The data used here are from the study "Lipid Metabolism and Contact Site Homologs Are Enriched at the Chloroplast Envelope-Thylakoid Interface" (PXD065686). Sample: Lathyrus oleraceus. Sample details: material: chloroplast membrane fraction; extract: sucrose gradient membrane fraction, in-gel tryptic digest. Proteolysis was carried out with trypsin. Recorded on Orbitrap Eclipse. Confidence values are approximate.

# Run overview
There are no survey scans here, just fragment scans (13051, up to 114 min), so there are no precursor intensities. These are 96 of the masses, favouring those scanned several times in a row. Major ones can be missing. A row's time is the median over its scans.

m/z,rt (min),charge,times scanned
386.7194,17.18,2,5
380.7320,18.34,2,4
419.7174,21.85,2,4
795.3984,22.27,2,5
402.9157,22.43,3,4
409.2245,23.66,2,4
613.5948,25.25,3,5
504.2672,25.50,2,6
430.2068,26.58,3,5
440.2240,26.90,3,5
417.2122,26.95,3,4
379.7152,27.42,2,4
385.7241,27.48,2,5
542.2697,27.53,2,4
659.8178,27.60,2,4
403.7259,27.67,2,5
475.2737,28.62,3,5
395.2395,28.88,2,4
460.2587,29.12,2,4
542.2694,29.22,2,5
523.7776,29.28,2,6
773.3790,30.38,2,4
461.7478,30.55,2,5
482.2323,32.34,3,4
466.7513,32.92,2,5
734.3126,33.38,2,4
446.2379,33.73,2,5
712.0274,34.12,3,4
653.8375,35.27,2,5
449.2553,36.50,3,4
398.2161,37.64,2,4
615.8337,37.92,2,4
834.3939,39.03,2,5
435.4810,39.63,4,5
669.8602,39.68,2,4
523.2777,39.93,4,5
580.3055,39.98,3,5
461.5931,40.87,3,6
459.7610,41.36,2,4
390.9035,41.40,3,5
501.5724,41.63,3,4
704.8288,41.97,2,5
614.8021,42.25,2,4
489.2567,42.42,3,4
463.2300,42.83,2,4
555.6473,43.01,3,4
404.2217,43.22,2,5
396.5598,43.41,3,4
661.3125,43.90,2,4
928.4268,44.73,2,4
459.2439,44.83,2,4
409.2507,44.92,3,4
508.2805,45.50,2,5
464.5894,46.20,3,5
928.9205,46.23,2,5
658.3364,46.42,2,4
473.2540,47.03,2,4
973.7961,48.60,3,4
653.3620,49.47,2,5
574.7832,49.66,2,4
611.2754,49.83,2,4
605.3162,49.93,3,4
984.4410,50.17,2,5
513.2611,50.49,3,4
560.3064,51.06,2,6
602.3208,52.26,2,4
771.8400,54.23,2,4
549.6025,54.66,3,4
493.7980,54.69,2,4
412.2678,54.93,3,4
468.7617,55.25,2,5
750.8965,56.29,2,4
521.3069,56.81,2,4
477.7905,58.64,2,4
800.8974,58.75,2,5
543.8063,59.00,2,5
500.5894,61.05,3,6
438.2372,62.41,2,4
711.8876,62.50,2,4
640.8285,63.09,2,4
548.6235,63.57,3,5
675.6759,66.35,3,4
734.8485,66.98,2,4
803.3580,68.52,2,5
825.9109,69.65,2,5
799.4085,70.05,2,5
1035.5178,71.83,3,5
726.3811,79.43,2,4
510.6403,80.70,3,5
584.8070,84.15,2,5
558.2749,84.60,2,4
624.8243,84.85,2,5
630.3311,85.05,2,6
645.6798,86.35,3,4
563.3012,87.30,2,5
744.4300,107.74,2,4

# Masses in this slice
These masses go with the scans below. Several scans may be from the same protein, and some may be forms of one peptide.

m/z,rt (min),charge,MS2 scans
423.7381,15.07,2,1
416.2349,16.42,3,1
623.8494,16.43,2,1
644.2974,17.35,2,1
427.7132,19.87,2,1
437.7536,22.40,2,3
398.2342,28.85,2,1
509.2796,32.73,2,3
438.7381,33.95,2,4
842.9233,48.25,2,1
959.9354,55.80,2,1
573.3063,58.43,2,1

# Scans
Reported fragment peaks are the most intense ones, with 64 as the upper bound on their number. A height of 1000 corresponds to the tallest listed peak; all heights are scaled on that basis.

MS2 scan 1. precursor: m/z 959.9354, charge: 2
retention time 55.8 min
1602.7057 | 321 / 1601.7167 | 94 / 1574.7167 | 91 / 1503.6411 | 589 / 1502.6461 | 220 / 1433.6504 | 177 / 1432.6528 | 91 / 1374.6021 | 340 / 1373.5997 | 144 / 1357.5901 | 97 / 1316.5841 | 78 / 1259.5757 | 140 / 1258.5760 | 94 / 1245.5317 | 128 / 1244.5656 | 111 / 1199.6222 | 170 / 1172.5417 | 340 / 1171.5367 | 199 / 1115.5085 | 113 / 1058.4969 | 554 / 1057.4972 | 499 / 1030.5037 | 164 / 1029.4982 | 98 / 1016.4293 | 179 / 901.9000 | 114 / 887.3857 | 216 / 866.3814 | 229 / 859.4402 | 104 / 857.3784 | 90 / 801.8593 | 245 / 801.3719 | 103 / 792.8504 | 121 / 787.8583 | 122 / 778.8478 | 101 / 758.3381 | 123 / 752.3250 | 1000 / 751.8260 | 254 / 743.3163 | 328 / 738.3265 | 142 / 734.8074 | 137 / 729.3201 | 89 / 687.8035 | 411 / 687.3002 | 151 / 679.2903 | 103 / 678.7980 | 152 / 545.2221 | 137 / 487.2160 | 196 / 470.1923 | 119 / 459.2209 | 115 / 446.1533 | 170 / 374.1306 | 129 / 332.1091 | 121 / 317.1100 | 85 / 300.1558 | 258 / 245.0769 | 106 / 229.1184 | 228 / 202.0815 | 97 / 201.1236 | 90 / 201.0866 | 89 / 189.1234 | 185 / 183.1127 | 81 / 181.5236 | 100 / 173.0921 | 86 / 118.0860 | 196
Top hit: SGDNLN(deam)REAVNSDEVEAV, near certain, 98%
Protein: a variant or close relative of glyceraldehyde-3-phosphate dehydrogenase (NADP(+)) (phosphorylating) (KIW84_050286, A0A9D4WKT7)
Peaks accounted for: 118.0860 = y1, 189.1234 = y2, 1432.6528 = y13, 374.1306 = b4, 487.2160 = b5, 758.3381 = b7, 887.3857 = b8, 1057.4972 = b10, 1171.5367 = b11, 1258.5760 = b12, 1373.5997 = b13, 687.3002 = b13++, 1502.6461 = b14, 751.8260 = b14++, 1601.7167 = b15, 300.1558 = y3-H2O, 470.1923 = b5-NH3, 678.7980 = b13-NH3++, 743.3163 = b14-NH3++, 792.8504 = b15-NH3++, 857.3784 = b16-NH3++, 459.2209 = a5, 1029.4982 = a10, 317.1100 = internal NSD, 332.1091 = internal SDE, 446.1533 = internal NSDE, 1058.4969 = b10 iso1, 1259.5757 = b12 iso1

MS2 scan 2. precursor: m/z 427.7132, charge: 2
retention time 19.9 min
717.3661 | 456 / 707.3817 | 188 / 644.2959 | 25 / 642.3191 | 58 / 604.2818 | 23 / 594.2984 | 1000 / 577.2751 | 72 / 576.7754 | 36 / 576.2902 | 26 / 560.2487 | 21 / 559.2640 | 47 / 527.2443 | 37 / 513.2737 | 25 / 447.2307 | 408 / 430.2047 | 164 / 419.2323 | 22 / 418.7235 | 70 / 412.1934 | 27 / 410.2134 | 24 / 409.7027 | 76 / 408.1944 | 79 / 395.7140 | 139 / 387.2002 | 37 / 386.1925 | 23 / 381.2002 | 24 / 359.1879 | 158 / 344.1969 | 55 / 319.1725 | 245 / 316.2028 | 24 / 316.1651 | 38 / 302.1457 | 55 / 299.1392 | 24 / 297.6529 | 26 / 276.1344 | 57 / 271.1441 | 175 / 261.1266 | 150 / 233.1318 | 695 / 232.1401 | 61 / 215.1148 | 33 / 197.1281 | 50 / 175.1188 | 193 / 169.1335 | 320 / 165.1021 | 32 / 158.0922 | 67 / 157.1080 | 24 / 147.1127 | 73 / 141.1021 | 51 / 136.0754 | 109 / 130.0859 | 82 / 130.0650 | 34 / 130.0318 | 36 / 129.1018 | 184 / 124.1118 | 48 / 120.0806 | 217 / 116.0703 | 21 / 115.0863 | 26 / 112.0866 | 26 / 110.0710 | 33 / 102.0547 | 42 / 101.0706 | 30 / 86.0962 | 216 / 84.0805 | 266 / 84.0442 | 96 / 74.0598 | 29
Top hit: M(ox)LFQSGR, near certain, 99%
Protein: Tripeptidyl-peptidase 2 (KIW84_065364, A0A9D5A9N1)
Peaks accounted for: 175.1188 = y1, 232.1401 = y2, 319.1725 = y3, 447.2307 = y4, 594.2984 = y5, 297.6529 = y5++, 707.3817 = y6, 261.1266 = b2, 408.1944 = b3, 157.1080 = y1-H2O, 158.0922 = y1-NH3, 215.1148 = y2-NH3, 302.1457 = y3-NH3, 430.2047 = y4-NH3, 576.2902 = y5-H2O, 577.2751 = y5-NH3, 197.1281 = b2-CH4SO, 344.1969 = b3-CH4SO, 233.1318 = a2, 395.7140 = prec-CH4SO++, 276.1344 = internal FQ, 84.0442 = Imm-Q-NH3, 86.0962 = Imm-L/I, 101.0706 = Imm-Q, 112.0866 = Imm-R-NH3, 120.0806 = Imm-F

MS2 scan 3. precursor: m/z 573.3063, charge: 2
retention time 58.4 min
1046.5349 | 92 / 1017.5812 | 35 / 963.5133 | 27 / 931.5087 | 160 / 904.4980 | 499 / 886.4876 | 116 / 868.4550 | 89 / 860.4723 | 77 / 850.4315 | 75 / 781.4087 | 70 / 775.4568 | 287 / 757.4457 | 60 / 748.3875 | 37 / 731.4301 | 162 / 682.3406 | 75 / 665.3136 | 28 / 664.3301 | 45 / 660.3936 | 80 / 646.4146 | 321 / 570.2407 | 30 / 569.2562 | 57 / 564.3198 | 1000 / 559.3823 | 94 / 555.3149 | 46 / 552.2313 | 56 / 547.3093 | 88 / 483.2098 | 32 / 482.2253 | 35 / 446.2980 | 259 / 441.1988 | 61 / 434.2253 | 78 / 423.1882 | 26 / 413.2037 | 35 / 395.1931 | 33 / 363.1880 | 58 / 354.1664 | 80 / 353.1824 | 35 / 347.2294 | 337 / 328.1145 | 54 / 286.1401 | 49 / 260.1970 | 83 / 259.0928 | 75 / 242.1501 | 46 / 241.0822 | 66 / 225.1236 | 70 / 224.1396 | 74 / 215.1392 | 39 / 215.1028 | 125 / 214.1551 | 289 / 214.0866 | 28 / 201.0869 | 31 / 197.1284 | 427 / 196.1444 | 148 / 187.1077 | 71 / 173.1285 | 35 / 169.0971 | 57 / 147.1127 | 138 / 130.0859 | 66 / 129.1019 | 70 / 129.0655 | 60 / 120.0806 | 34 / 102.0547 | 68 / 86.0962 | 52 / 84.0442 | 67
Top hit: VDAEALLASEK, near certain, 99%
Protein: Tripeptidyl-peptidase 2 (KIW84_065364, A0A9D5A9N1)
Peaks accounted for: 147.1127 = y1, 363.1880 = y3, 434.2253 = y4, 547.3093 = y5, 660.3936 = y6, 731.4301 = y7, 860.4723 = y8, 931.5087 = y9, 1046.5349 = y10, 215.1028 = b2, 286.1401 = b3, 129.1019 = y1-H2O, 130.0859 = y1-NH3, 187.1077 = a2, 84.0442 = Imm-E-H2O, 86.0962 = Imm-L/I, 102.0547 = Imm-E
Likely interfering peptide: QIEESIVSLK (2+, m/z 573.32): 242.1501 = b2, 260.1970 = y2, 347.2294 = y3, 446.2980 = y4, 559.3823 = y5, 646.4146 = y6, 775.4568 = y7, 904.4980 = y8, 1017.5812 = y9

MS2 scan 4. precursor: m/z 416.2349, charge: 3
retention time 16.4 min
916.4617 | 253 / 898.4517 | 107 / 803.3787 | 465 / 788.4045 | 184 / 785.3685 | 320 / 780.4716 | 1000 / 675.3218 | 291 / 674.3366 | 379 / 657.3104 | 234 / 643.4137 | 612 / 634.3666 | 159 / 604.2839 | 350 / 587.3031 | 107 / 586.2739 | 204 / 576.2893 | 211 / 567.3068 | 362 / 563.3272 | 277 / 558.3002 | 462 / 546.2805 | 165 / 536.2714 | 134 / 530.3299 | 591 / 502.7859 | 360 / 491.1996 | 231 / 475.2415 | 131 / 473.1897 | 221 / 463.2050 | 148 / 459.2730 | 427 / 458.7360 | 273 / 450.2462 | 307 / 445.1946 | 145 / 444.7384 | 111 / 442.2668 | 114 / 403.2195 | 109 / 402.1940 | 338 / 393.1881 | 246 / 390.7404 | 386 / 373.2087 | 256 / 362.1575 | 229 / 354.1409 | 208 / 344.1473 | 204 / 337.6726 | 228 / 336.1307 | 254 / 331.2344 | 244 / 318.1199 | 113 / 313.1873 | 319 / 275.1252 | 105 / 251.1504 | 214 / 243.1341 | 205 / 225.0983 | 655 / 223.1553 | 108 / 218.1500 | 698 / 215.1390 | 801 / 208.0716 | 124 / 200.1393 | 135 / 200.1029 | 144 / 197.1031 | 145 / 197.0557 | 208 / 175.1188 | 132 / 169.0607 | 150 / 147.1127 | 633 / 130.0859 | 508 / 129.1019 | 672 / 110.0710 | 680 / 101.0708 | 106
Top hit: LESHHLAQIAK, near certain, 99%
Protein: ATP synthase delta chain, chloroplastic (ATPD, Q02758)
Peaks accounted for: 147.1127 = y1, 218.1500 = y2, 331.2344 = y3, 530.3299 = y5, 643.4137 = y6, 780.4716 = y7, 390.7404 = y7++, 459.2730 = y8++, 502.7859 = y9++, 567.3068 = y10++, 243.1341 = b2, 604.2839 = b5, 788.4045 = b7, 916.4617 = b8, 458.7360 = b8++, 129.1019 = y1-H2O, 130.0859 = y1-NH3, 200.1393 = y2-H2O, 442.2668 = y4-NH3, 558.3002 = y10-H2O++, 586.2739 = b5-H2O, 898.4517 = b8-H2O, 215.1390 = a2, 576.2893 = a5, 197.1031 = internal SH-CO, 200.1029 = internal AQ, 223.1553 = internal HL-CO, 225.0983 = internal SH, 251.1504 = internal HL, 275.1252 = internal HH, 313.1873 = internal LAQ, 336.1307 = internal ESH-H2O, 344.1473 = internal SHH-H2O, 354.1409 = internal ESH, 362.1575 = internal SHH, 450.2462 = internal HLAQ, 475.2415 = internal SHHL, 491.1996 = internal ESHH, 101.0708 = Imm-Q, 110.0710 = Imm-H

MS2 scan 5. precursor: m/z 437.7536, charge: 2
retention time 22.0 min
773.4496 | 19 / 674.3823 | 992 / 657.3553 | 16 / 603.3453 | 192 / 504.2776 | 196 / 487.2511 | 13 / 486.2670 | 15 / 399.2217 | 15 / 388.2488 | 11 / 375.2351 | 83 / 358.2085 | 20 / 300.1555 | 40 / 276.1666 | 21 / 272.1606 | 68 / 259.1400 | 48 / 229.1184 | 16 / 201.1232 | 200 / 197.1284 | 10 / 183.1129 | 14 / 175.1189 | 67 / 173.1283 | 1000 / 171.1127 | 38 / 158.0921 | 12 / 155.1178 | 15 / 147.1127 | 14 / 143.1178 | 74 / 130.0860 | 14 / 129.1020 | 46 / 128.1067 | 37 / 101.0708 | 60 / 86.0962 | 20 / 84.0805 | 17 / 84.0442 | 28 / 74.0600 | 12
Top hit: TVAVEVTR, near certain, 99%
Protein: Small ribosomal subunit protein uS17c (RPS17, P17092)
Peaks accounted for: 175.1189 = y1, 276.1666 = y2, 375.2351 = y3, 504.2776 = y4, 603.3453 = y5, 674.3823 = y6, 773.4496 = y7, 201.1232 = b2, 272.1606 = b3, 158.0921 = y1-NH3, 259.1400 = y2-NH3, 358.2085 = y3-NH3, 486.2670 = y4-H2O, 487.2511 = y4-NH3, 657.3553 = y6-NH3, 183.1129 = b2-H2O, 74.0600 = a1, 173.1283 = a2, 143.1178 = internal VA-CO, 171.1127 = internal VA, 229.1184 = internal VE, 300.1555 = internal AVE, 399.2217 = internal VAVE, 84.0442 = Imm-E-H2O

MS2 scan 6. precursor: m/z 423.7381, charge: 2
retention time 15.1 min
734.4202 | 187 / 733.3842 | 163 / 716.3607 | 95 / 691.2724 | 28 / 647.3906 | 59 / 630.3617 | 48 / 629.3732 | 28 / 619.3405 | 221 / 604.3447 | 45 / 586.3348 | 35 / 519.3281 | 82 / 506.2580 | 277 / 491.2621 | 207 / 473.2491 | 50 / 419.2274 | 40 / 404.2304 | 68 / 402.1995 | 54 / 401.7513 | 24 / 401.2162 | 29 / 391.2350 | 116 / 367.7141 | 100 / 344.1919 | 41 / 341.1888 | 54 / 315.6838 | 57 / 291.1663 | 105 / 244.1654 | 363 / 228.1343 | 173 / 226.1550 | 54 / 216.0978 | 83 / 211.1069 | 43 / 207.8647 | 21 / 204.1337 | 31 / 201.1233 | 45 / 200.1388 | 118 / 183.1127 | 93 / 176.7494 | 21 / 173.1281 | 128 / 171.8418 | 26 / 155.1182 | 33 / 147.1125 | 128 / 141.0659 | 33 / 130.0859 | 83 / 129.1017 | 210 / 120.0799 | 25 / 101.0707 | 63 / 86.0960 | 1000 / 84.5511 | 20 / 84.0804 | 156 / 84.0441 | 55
Top hit: INISQSGK, near certain, 99%
Protein: Tripeptidyl-peptidase 2 (KIW84_065364, A0A9D5A9N1)
Peaks accounted for: 147.1125 = y1, 204.1337 = y2, 291.1663 = y3, 419.2274 = y4, 506.2580 = y5, 619.3405 = y6, 733.3842 = y7, 228.1343 = b2, 129.1017 = y1-H2O, 130.0859 = y1-NH3, 401.2162 = y4-H2O, 402.1995 = y4-NH3, 716.3607 = y7-NH3, 211.1069 = b2-NH3, 200.1388 = a2, 216.0978 = internal SQ, 84.0441 = Imm-Q-NH3, 84.0804 = Imm-K-NH3, 86.0960 = Imm-L/I, 101.0707 = Imm-Q
Likely interfering peptide: LSQKFPK (2+, m/z 424.26): 201.1233 = b2, 244.1654 = y2, 391.2350 = y3, 519.3281 = y4, 604.3447 = b5, 647.3906 = y5, 734.4202 = y6

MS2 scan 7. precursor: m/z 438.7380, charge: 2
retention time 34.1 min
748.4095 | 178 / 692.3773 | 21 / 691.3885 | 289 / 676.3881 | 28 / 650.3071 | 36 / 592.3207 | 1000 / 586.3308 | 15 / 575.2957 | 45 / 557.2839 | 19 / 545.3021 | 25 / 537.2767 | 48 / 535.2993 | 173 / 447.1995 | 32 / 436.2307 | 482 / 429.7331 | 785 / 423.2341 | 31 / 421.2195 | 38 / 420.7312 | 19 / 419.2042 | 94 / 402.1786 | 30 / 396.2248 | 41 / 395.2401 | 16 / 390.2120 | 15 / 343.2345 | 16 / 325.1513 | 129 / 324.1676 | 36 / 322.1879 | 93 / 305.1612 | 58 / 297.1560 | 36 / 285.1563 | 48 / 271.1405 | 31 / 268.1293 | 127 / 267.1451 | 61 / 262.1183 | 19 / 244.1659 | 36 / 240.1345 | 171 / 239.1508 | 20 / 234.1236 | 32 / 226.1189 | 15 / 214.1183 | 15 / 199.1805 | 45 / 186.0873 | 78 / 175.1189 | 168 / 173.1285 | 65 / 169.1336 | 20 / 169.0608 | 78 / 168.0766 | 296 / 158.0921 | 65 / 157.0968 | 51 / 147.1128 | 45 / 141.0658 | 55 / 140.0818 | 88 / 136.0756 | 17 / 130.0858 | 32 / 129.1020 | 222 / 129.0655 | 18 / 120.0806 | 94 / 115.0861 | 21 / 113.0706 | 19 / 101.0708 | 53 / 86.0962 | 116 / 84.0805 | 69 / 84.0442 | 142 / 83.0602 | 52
Top hit: QGVGVNFR, near certain, 99%
Protein: Photosystem I reaction center subunit II, chloroplastic (KIW84_046436, A0A9D4XR09)
Peaks accounted for: 175.1189 = y1, 322.1879 = y2, 436.2307 = y3, 535.2993 = y4, 592.3207 = y5, 691.3885 = y6, 748.4095 = y7, 186.0873 = b2, 285.1563 = b3, 305.1612 = y2-NH3, 419.2042 = y3-NH3, 575.2957 = y5-NH3, 168.0766 = b2-H2O, 169.0608 = b2-NH3, 267.1451 = b3-H2O, 268.1293 = b3-NH3, 324.1676 = b4-H2O, 325.1513 = b4-NH3, 423.2341 = b5-H2O, 537.2767 = b6-H2O, 101.0708 = a1, 158.0921 = a2, 429.7331 = prec-H2O++, 129.1020 = internal GV-CO, 157.0968 = internal GV, 214.1183 = internal VN, 234.1236 = internal NF-CO, 262.1183 = internal NF, 271.1405 = internal GVN, 84.0442 = Imm-Q-NH3, 120.0806 = Imm-F

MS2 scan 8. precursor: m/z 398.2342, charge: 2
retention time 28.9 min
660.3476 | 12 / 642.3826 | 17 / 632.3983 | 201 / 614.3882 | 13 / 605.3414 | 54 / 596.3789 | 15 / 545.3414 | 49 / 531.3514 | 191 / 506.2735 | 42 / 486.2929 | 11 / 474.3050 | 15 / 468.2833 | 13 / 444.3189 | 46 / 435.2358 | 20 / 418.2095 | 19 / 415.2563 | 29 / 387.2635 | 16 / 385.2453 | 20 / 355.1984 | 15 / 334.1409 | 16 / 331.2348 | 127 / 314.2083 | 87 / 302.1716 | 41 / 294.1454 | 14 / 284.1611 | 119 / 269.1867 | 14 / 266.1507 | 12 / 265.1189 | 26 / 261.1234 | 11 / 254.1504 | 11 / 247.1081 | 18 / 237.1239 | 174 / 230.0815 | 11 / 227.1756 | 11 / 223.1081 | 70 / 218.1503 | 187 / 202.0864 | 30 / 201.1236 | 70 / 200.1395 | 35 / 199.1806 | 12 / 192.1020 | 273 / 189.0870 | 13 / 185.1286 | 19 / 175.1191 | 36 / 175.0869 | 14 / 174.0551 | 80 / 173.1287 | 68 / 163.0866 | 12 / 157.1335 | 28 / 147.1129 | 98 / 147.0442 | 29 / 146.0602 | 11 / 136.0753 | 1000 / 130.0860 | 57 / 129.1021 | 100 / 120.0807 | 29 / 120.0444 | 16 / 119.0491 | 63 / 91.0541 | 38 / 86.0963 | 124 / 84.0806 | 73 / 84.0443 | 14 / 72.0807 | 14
Top hit: YTSLLAK, near certain, 99%
Protein: Tripeptidyl-peptidase 2 (KIW84_065364, A0A9D5A9N1)
Peaks accounted for: 147.1129 = y1, 218.1503 = y2, 331.2348 = y3, 444.3189 = y4, 531.3514 = y5, 632.3983 = y6, 265.1189 = b2, 129.1021 = y1-H2O, 130.0860 = y1-NH3, 200.1395 = y2-H2O, 201.1236 = y2-NH3, 314.2083 = y3-NH3, 614.3882 = y6-H2O, 247.1081 = b2-H2O, 334.1409 = b3-H2O, 237.1239 = a2, 157.1335 = internal LA-CO, 185.1286 = internal LA, 189.0870 = internal TS, 199.1806 = internal LL-CO, 227.1756 = internal LL, 284.1611 = internal TSL-H2O, 302.1716 = internal TSL, 385.2453 = internal SLLA, 415.2563 = internal TSLL, 84.0806 = Imm-K-NH3, 86.0963 = Imm-L/I, 136.0753 = Imm-Y

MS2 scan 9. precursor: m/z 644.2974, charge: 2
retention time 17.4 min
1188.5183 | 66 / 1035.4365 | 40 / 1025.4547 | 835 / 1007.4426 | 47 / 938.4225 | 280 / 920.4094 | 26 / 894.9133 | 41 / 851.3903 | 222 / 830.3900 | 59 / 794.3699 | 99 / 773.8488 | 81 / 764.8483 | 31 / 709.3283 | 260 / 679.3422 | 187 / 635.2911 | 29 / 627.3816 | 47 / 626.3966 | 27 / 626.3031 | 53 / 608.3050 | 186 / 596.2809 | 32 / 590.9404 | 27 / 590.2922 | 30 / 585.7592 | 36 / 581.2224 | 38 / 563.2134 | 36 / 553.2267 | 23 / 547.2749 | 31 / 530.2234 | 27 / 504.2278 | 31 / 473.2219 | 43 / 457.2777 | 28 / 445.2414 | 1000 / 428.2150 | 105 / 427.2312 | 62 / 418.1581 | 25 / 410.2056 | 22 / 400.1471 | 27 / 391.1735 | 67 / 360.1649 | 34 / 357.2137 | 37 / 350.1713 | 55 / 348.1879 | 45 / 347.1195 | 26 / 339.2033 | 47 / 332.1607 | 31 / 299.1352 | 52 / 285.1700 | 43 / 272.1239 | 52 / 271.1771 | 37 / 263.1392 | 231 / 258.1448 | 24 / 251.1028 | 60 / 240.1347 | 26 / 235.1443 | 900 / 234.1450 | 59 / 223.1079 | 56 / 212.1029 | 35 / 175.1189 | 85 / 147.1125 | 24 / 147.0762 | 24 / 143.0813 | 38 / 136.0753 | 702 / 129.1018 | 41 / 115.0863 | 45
Top hit: VYSSGDAYPNSK, near certain, 99%
Protein: Tripeptidyl-peptidase 2 (KIW84_065364, A0A9D5A9N1)
Peaks accounted for: 147.1125 = y1, 234.1450 = y2, 348.1879 = y3, 445.2414 = y4, 608.3050 = y5, 679.3422 = y6, 794.3699 = y7, 851.3903 = y8, 938.4225 = y9, 1025.4547 = y10, 1188.5183 = y11, 263.1392 = b2, 350.1713 = b3, 129.1018 = y1-H2O, 427.2312 = y4-H2O, 428.2150 = y4-NH3, 590.2922 = y5-H2O, 920.4094 = y9-H2O, 1007.4426 = y10-H2O, 504.2278 = y10-H2O++, 585.7592 = y11-H2O++, 332.1607 = b3-H2O, 235.1443 = a2, 635.2911 = prec-H2O++, 212.1029 = internal PN, 223.1079 = internal YS-CO, 251.1028 = internal YS, 299.1352 = internal PNS, 347.1195 = internal SSGD, 136.0753 = Imm-Y

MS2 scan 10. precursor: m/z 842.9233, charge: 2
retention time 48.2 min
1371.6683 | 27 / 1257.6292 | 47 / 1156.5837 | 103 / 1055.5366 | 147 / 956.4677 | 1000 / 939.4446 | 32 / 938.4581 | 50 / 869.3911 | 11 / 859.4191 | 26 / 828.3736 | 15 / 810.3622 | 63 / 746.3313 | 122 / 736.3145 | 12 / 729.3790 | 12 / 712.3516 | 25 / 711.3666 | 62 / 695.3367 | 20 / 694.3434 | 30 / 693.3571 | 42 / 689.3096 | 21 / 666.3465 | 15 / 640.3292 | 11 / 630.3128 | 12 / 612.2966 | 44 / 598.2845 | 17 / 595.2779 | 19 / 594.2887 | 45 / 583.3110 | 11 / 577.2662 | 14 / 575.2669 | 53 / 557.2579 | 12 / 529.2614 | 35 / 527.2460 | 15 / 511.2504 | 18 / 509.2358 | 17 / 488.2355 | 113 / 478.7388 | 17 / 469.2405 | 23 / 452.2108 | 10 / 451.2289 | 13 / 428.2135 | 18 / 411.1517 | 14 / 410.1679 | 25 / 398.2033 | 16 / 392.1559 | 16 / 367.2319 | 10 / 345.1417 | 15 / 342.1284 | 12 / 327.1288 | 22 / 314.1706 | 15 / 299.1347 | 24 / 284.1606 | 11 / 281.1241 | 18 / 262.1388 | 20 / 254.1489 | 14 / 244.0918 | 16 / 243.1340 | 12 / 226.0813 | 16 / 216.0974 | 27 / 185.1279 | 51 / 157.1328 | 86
Top hit: ALENTTVPIGNSPEDK, near certain, 99%
Protein: Tripeptidyl-peptidase 2 (KIW84_065364, A0A9D5A9N1)
Peaks accounted for: 262.1388 = y2, 488.2355 = y4, 575.2669 = y5, 689.3096 = y6, 746.3313 = y7, 859.4191 = y8, 956.4677 = y9, 478.7388 = y9++, 1055.5366 = y10, 1156.5837 = y11, 1257.6292 = y12, 1371.6683 = y13, 185.1279 = b2, 314.1706 = b3, 428.2135 = b4, 529.2614 = b5, 630.3128 = b6, 729.3790 = b7, 557.2579 = y5-H2O, 938.4581 = y9-H2O, 939.4446 = y9-NH3, 511.2504 = b5-H2O, 612.2966 = b6-H2O, 711.3666 = b7-H2O, 712.3516 = b7-NH3, 157.1328 = a2, 216.0974 = internal NT, 226.0813 = internal EN-H2O, 243.1340 = internal LE, 244.0918 = internal EN, 281.1241 = internal NSP-H2O, 299.1347 = internal NSP, 327.1288 = internal ENT-H2O, 342.1284 = internal PED, 345.1417 = internal ENT, 367.2319 = internal VPIG, 469.2405 = internal PIGNS

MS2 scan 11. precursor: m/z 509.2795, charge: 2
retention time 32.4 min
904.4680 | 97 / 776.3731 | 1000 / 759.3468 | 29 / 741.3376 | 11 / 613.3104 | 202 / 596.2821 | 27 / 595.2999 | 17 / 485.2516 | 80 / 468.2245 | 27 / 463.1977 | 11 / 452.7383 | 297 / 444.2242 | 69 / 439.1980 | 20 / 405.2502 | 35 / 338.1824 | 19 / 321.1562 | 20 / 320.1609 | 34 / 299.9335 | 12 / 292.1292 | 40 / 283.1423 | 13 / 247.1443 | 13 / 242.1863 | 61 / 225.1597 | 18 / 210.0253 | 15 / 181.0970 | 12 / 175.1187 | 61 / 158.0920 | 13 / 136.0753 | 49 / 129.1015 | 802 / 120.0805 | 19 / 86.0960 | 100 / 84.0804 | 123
Top hit: IKYQFYR, near certain, 99%
Protein: Photosystem I reaction center subunit II, chloroplastic (KIW84_046436, A0A9D4XR09)
Peaks accounted for: 175.1187 = y1, 338.1824 = y2, 485.2516 = y3, 613.3104 = y4, 776.3731 = y5, 904.4680 = y6, 452.7383 = y6++, 242.1863 = b2, 405.2502 = b3, 158.0920 = y1-NH3, 321.1562 = y2-NH3, 468.2245 = y3-NH3, 595.2999 = y4-H2O, 596.2821 = y4-NH3, 759.3468 = y5-NH3, 444.2242 = y6-NH3++, 225.1597 = b2-NH3, 292.1292 = internal YQ, 439.1980 = internal YQF, 84.0804 = Imm-K-NH3, 86.0960 = Imm-L/I, 120.0805 = Imm-F, 136.0753 = Imm-Y

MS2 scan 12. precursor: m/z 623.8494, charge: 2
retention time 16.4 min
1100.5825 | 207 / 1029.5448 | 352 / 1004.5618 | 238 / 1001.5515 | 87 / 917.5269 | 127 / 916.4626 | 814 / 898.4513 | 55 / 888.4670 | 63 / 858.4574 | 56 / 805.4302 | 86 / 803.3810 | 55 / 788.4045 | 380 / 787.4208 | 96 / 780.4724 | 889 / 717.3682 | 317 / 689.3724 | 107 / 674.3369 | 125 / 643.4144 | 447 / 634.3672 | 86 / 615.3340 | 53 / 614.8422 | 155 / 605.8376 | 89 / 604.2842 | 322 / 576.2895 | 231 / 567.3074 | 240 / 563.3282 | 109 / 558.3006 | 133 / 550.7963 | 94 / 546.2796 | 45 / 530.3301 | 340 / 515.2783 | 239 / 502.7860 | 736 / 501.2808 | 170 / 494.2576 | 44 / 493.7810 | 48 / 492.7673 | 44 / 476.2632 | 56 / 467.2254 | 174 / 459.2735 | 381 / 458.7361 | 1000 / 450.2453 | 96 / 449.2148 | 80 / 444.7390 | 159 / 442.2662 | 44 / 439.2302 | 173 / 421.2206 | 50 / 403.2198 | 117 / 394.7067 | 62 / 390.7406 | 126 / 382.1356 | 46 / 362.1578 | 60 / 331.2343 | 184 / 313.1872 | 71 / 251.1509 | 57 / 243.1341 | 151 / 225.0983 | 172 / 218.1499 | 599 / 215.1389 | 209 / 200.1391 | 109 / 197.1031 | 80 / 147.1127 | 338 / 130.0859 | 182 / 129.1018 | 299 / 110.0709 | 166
The same neutral mass as scan 4, in a different charge state and at about the same time. Shared peaks include scan 4's y3, y5, y6, y7, y7++, y8++, y9++ and y10++.
Top hit: LESHHLAQIAK, near certain, 99%
Protein: ATP synthase delta chain, chloroplastic (ATPD, Q02758)
Peaks accounted for: 147.1127 = y1, 218.1499 = y2, 331.2343 = y3, 530.3301 = y5, 643.4144 = y6, 780.4724 = y7, 390.7406 = y7++, 917.5269 = y8, 459.2735 = y8++, 1004.5618 = y9, 502.7860 = y9++, 567.3074 = y10++, 243.1341 = b2, 467.2254 = b4, 604.2842 = b5, 717.3682 = b6, 788.4045 = b7, 394.7067 = b7++, 916.4626 = b8, 458.7361 = b8++, 1029.5448 = b9, 515.2783 = b9++, 1100.5825 = b10, 550.7963 = b10++, 129.1018 = y1-H2O, 130.0859 = y1-NH3, 200.1391 = y2-H2O, 442.2662 = y4-NH3, 493.7810 = y9-H2O++, 558.3006 = y10-H2O++, 449.2148 = b4-H2O, 898.4513 = b8-H2O, 215.1389 = a2, 439.2302 = a4, 576.2895 = a5, 689.3724 = a6, 888.4670 = a8, 1001.5515 = a9, 614.8422 = prec-H2O++, 615.3340 = prec-NH3++, 197.1031 = internal SH-CO, 225.0983 = internal SH, 251.1509 = internal HL, 313.1872 = internal LAQ, 362.1578 = internal SHH, 450.2453 = internal HLAQ, 110.0709 = Imm-H

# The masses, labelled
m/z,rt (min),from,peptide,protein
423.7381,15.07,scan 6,INISQSGK,Tripeptidyl-peptidase 2 (A0A9D5A9N1)
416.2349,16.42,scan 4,LESHHLAQIAK,ATPD
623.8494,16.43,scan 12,LESHHLAQIAK,ATPD
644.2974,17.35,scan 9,VYSSGDAYPNSK,Tripeptidyl-peptidase 2 (A0A9D5A9N1)
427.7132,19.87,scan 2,M(ox)LFQSGR,Tripeptidyl-peptidase 2 (A0A9D5A9N1)
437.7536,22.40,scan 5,TVAVEVTR,RPS17
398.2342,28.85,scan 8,YTSLLAK,Tripeptidyl-peptidase 2 (A0A9D5A9N1)
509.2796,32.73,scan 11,IKYQFYR,"Photosystem I reaction center subunit II, chloroplastic (A0A9D4XR09)"
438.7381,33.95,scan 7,QGVGVNFR,"Photosystem I reaction center subunit II, chloroplastic (A0A9D4XR09)"
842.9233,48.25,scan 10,ALENTTVPIGNSPEDK,Tripeptidyl-peptidase 2 (A0A9D5A9N1)
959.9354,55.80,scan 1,SGDNLN(deam)REAVNSDEVEAV,a variant or close relative of glyceraldehyde-3-phosphate dehydrogenase (NADP(+)) (phosphorylating) (A0A9D4WKT7)
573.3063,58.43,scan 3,VDAEALLASEK,Tripeptidyl-peptidase 2 (A0A9D5A9N1)

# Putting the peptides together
- Scans 2, 3, 6, 8, 9 and 10: 6 peptides of Tripeptidyl-peptidase 2 (KIW84_065364, A0A9D5A9N1). These scans cover residues 591-606, 636-643, 771-777, 894-904, 988-999 and 1188-1194 of its 1397 residues.
- Scans 7 and 11: 2 peptides of Photosystem I reaction center subunit II, chloroplastic (KIW84_046436, A0A9D4XR09). These scans cover residues 146-152 and 178-185 of its 220 residues.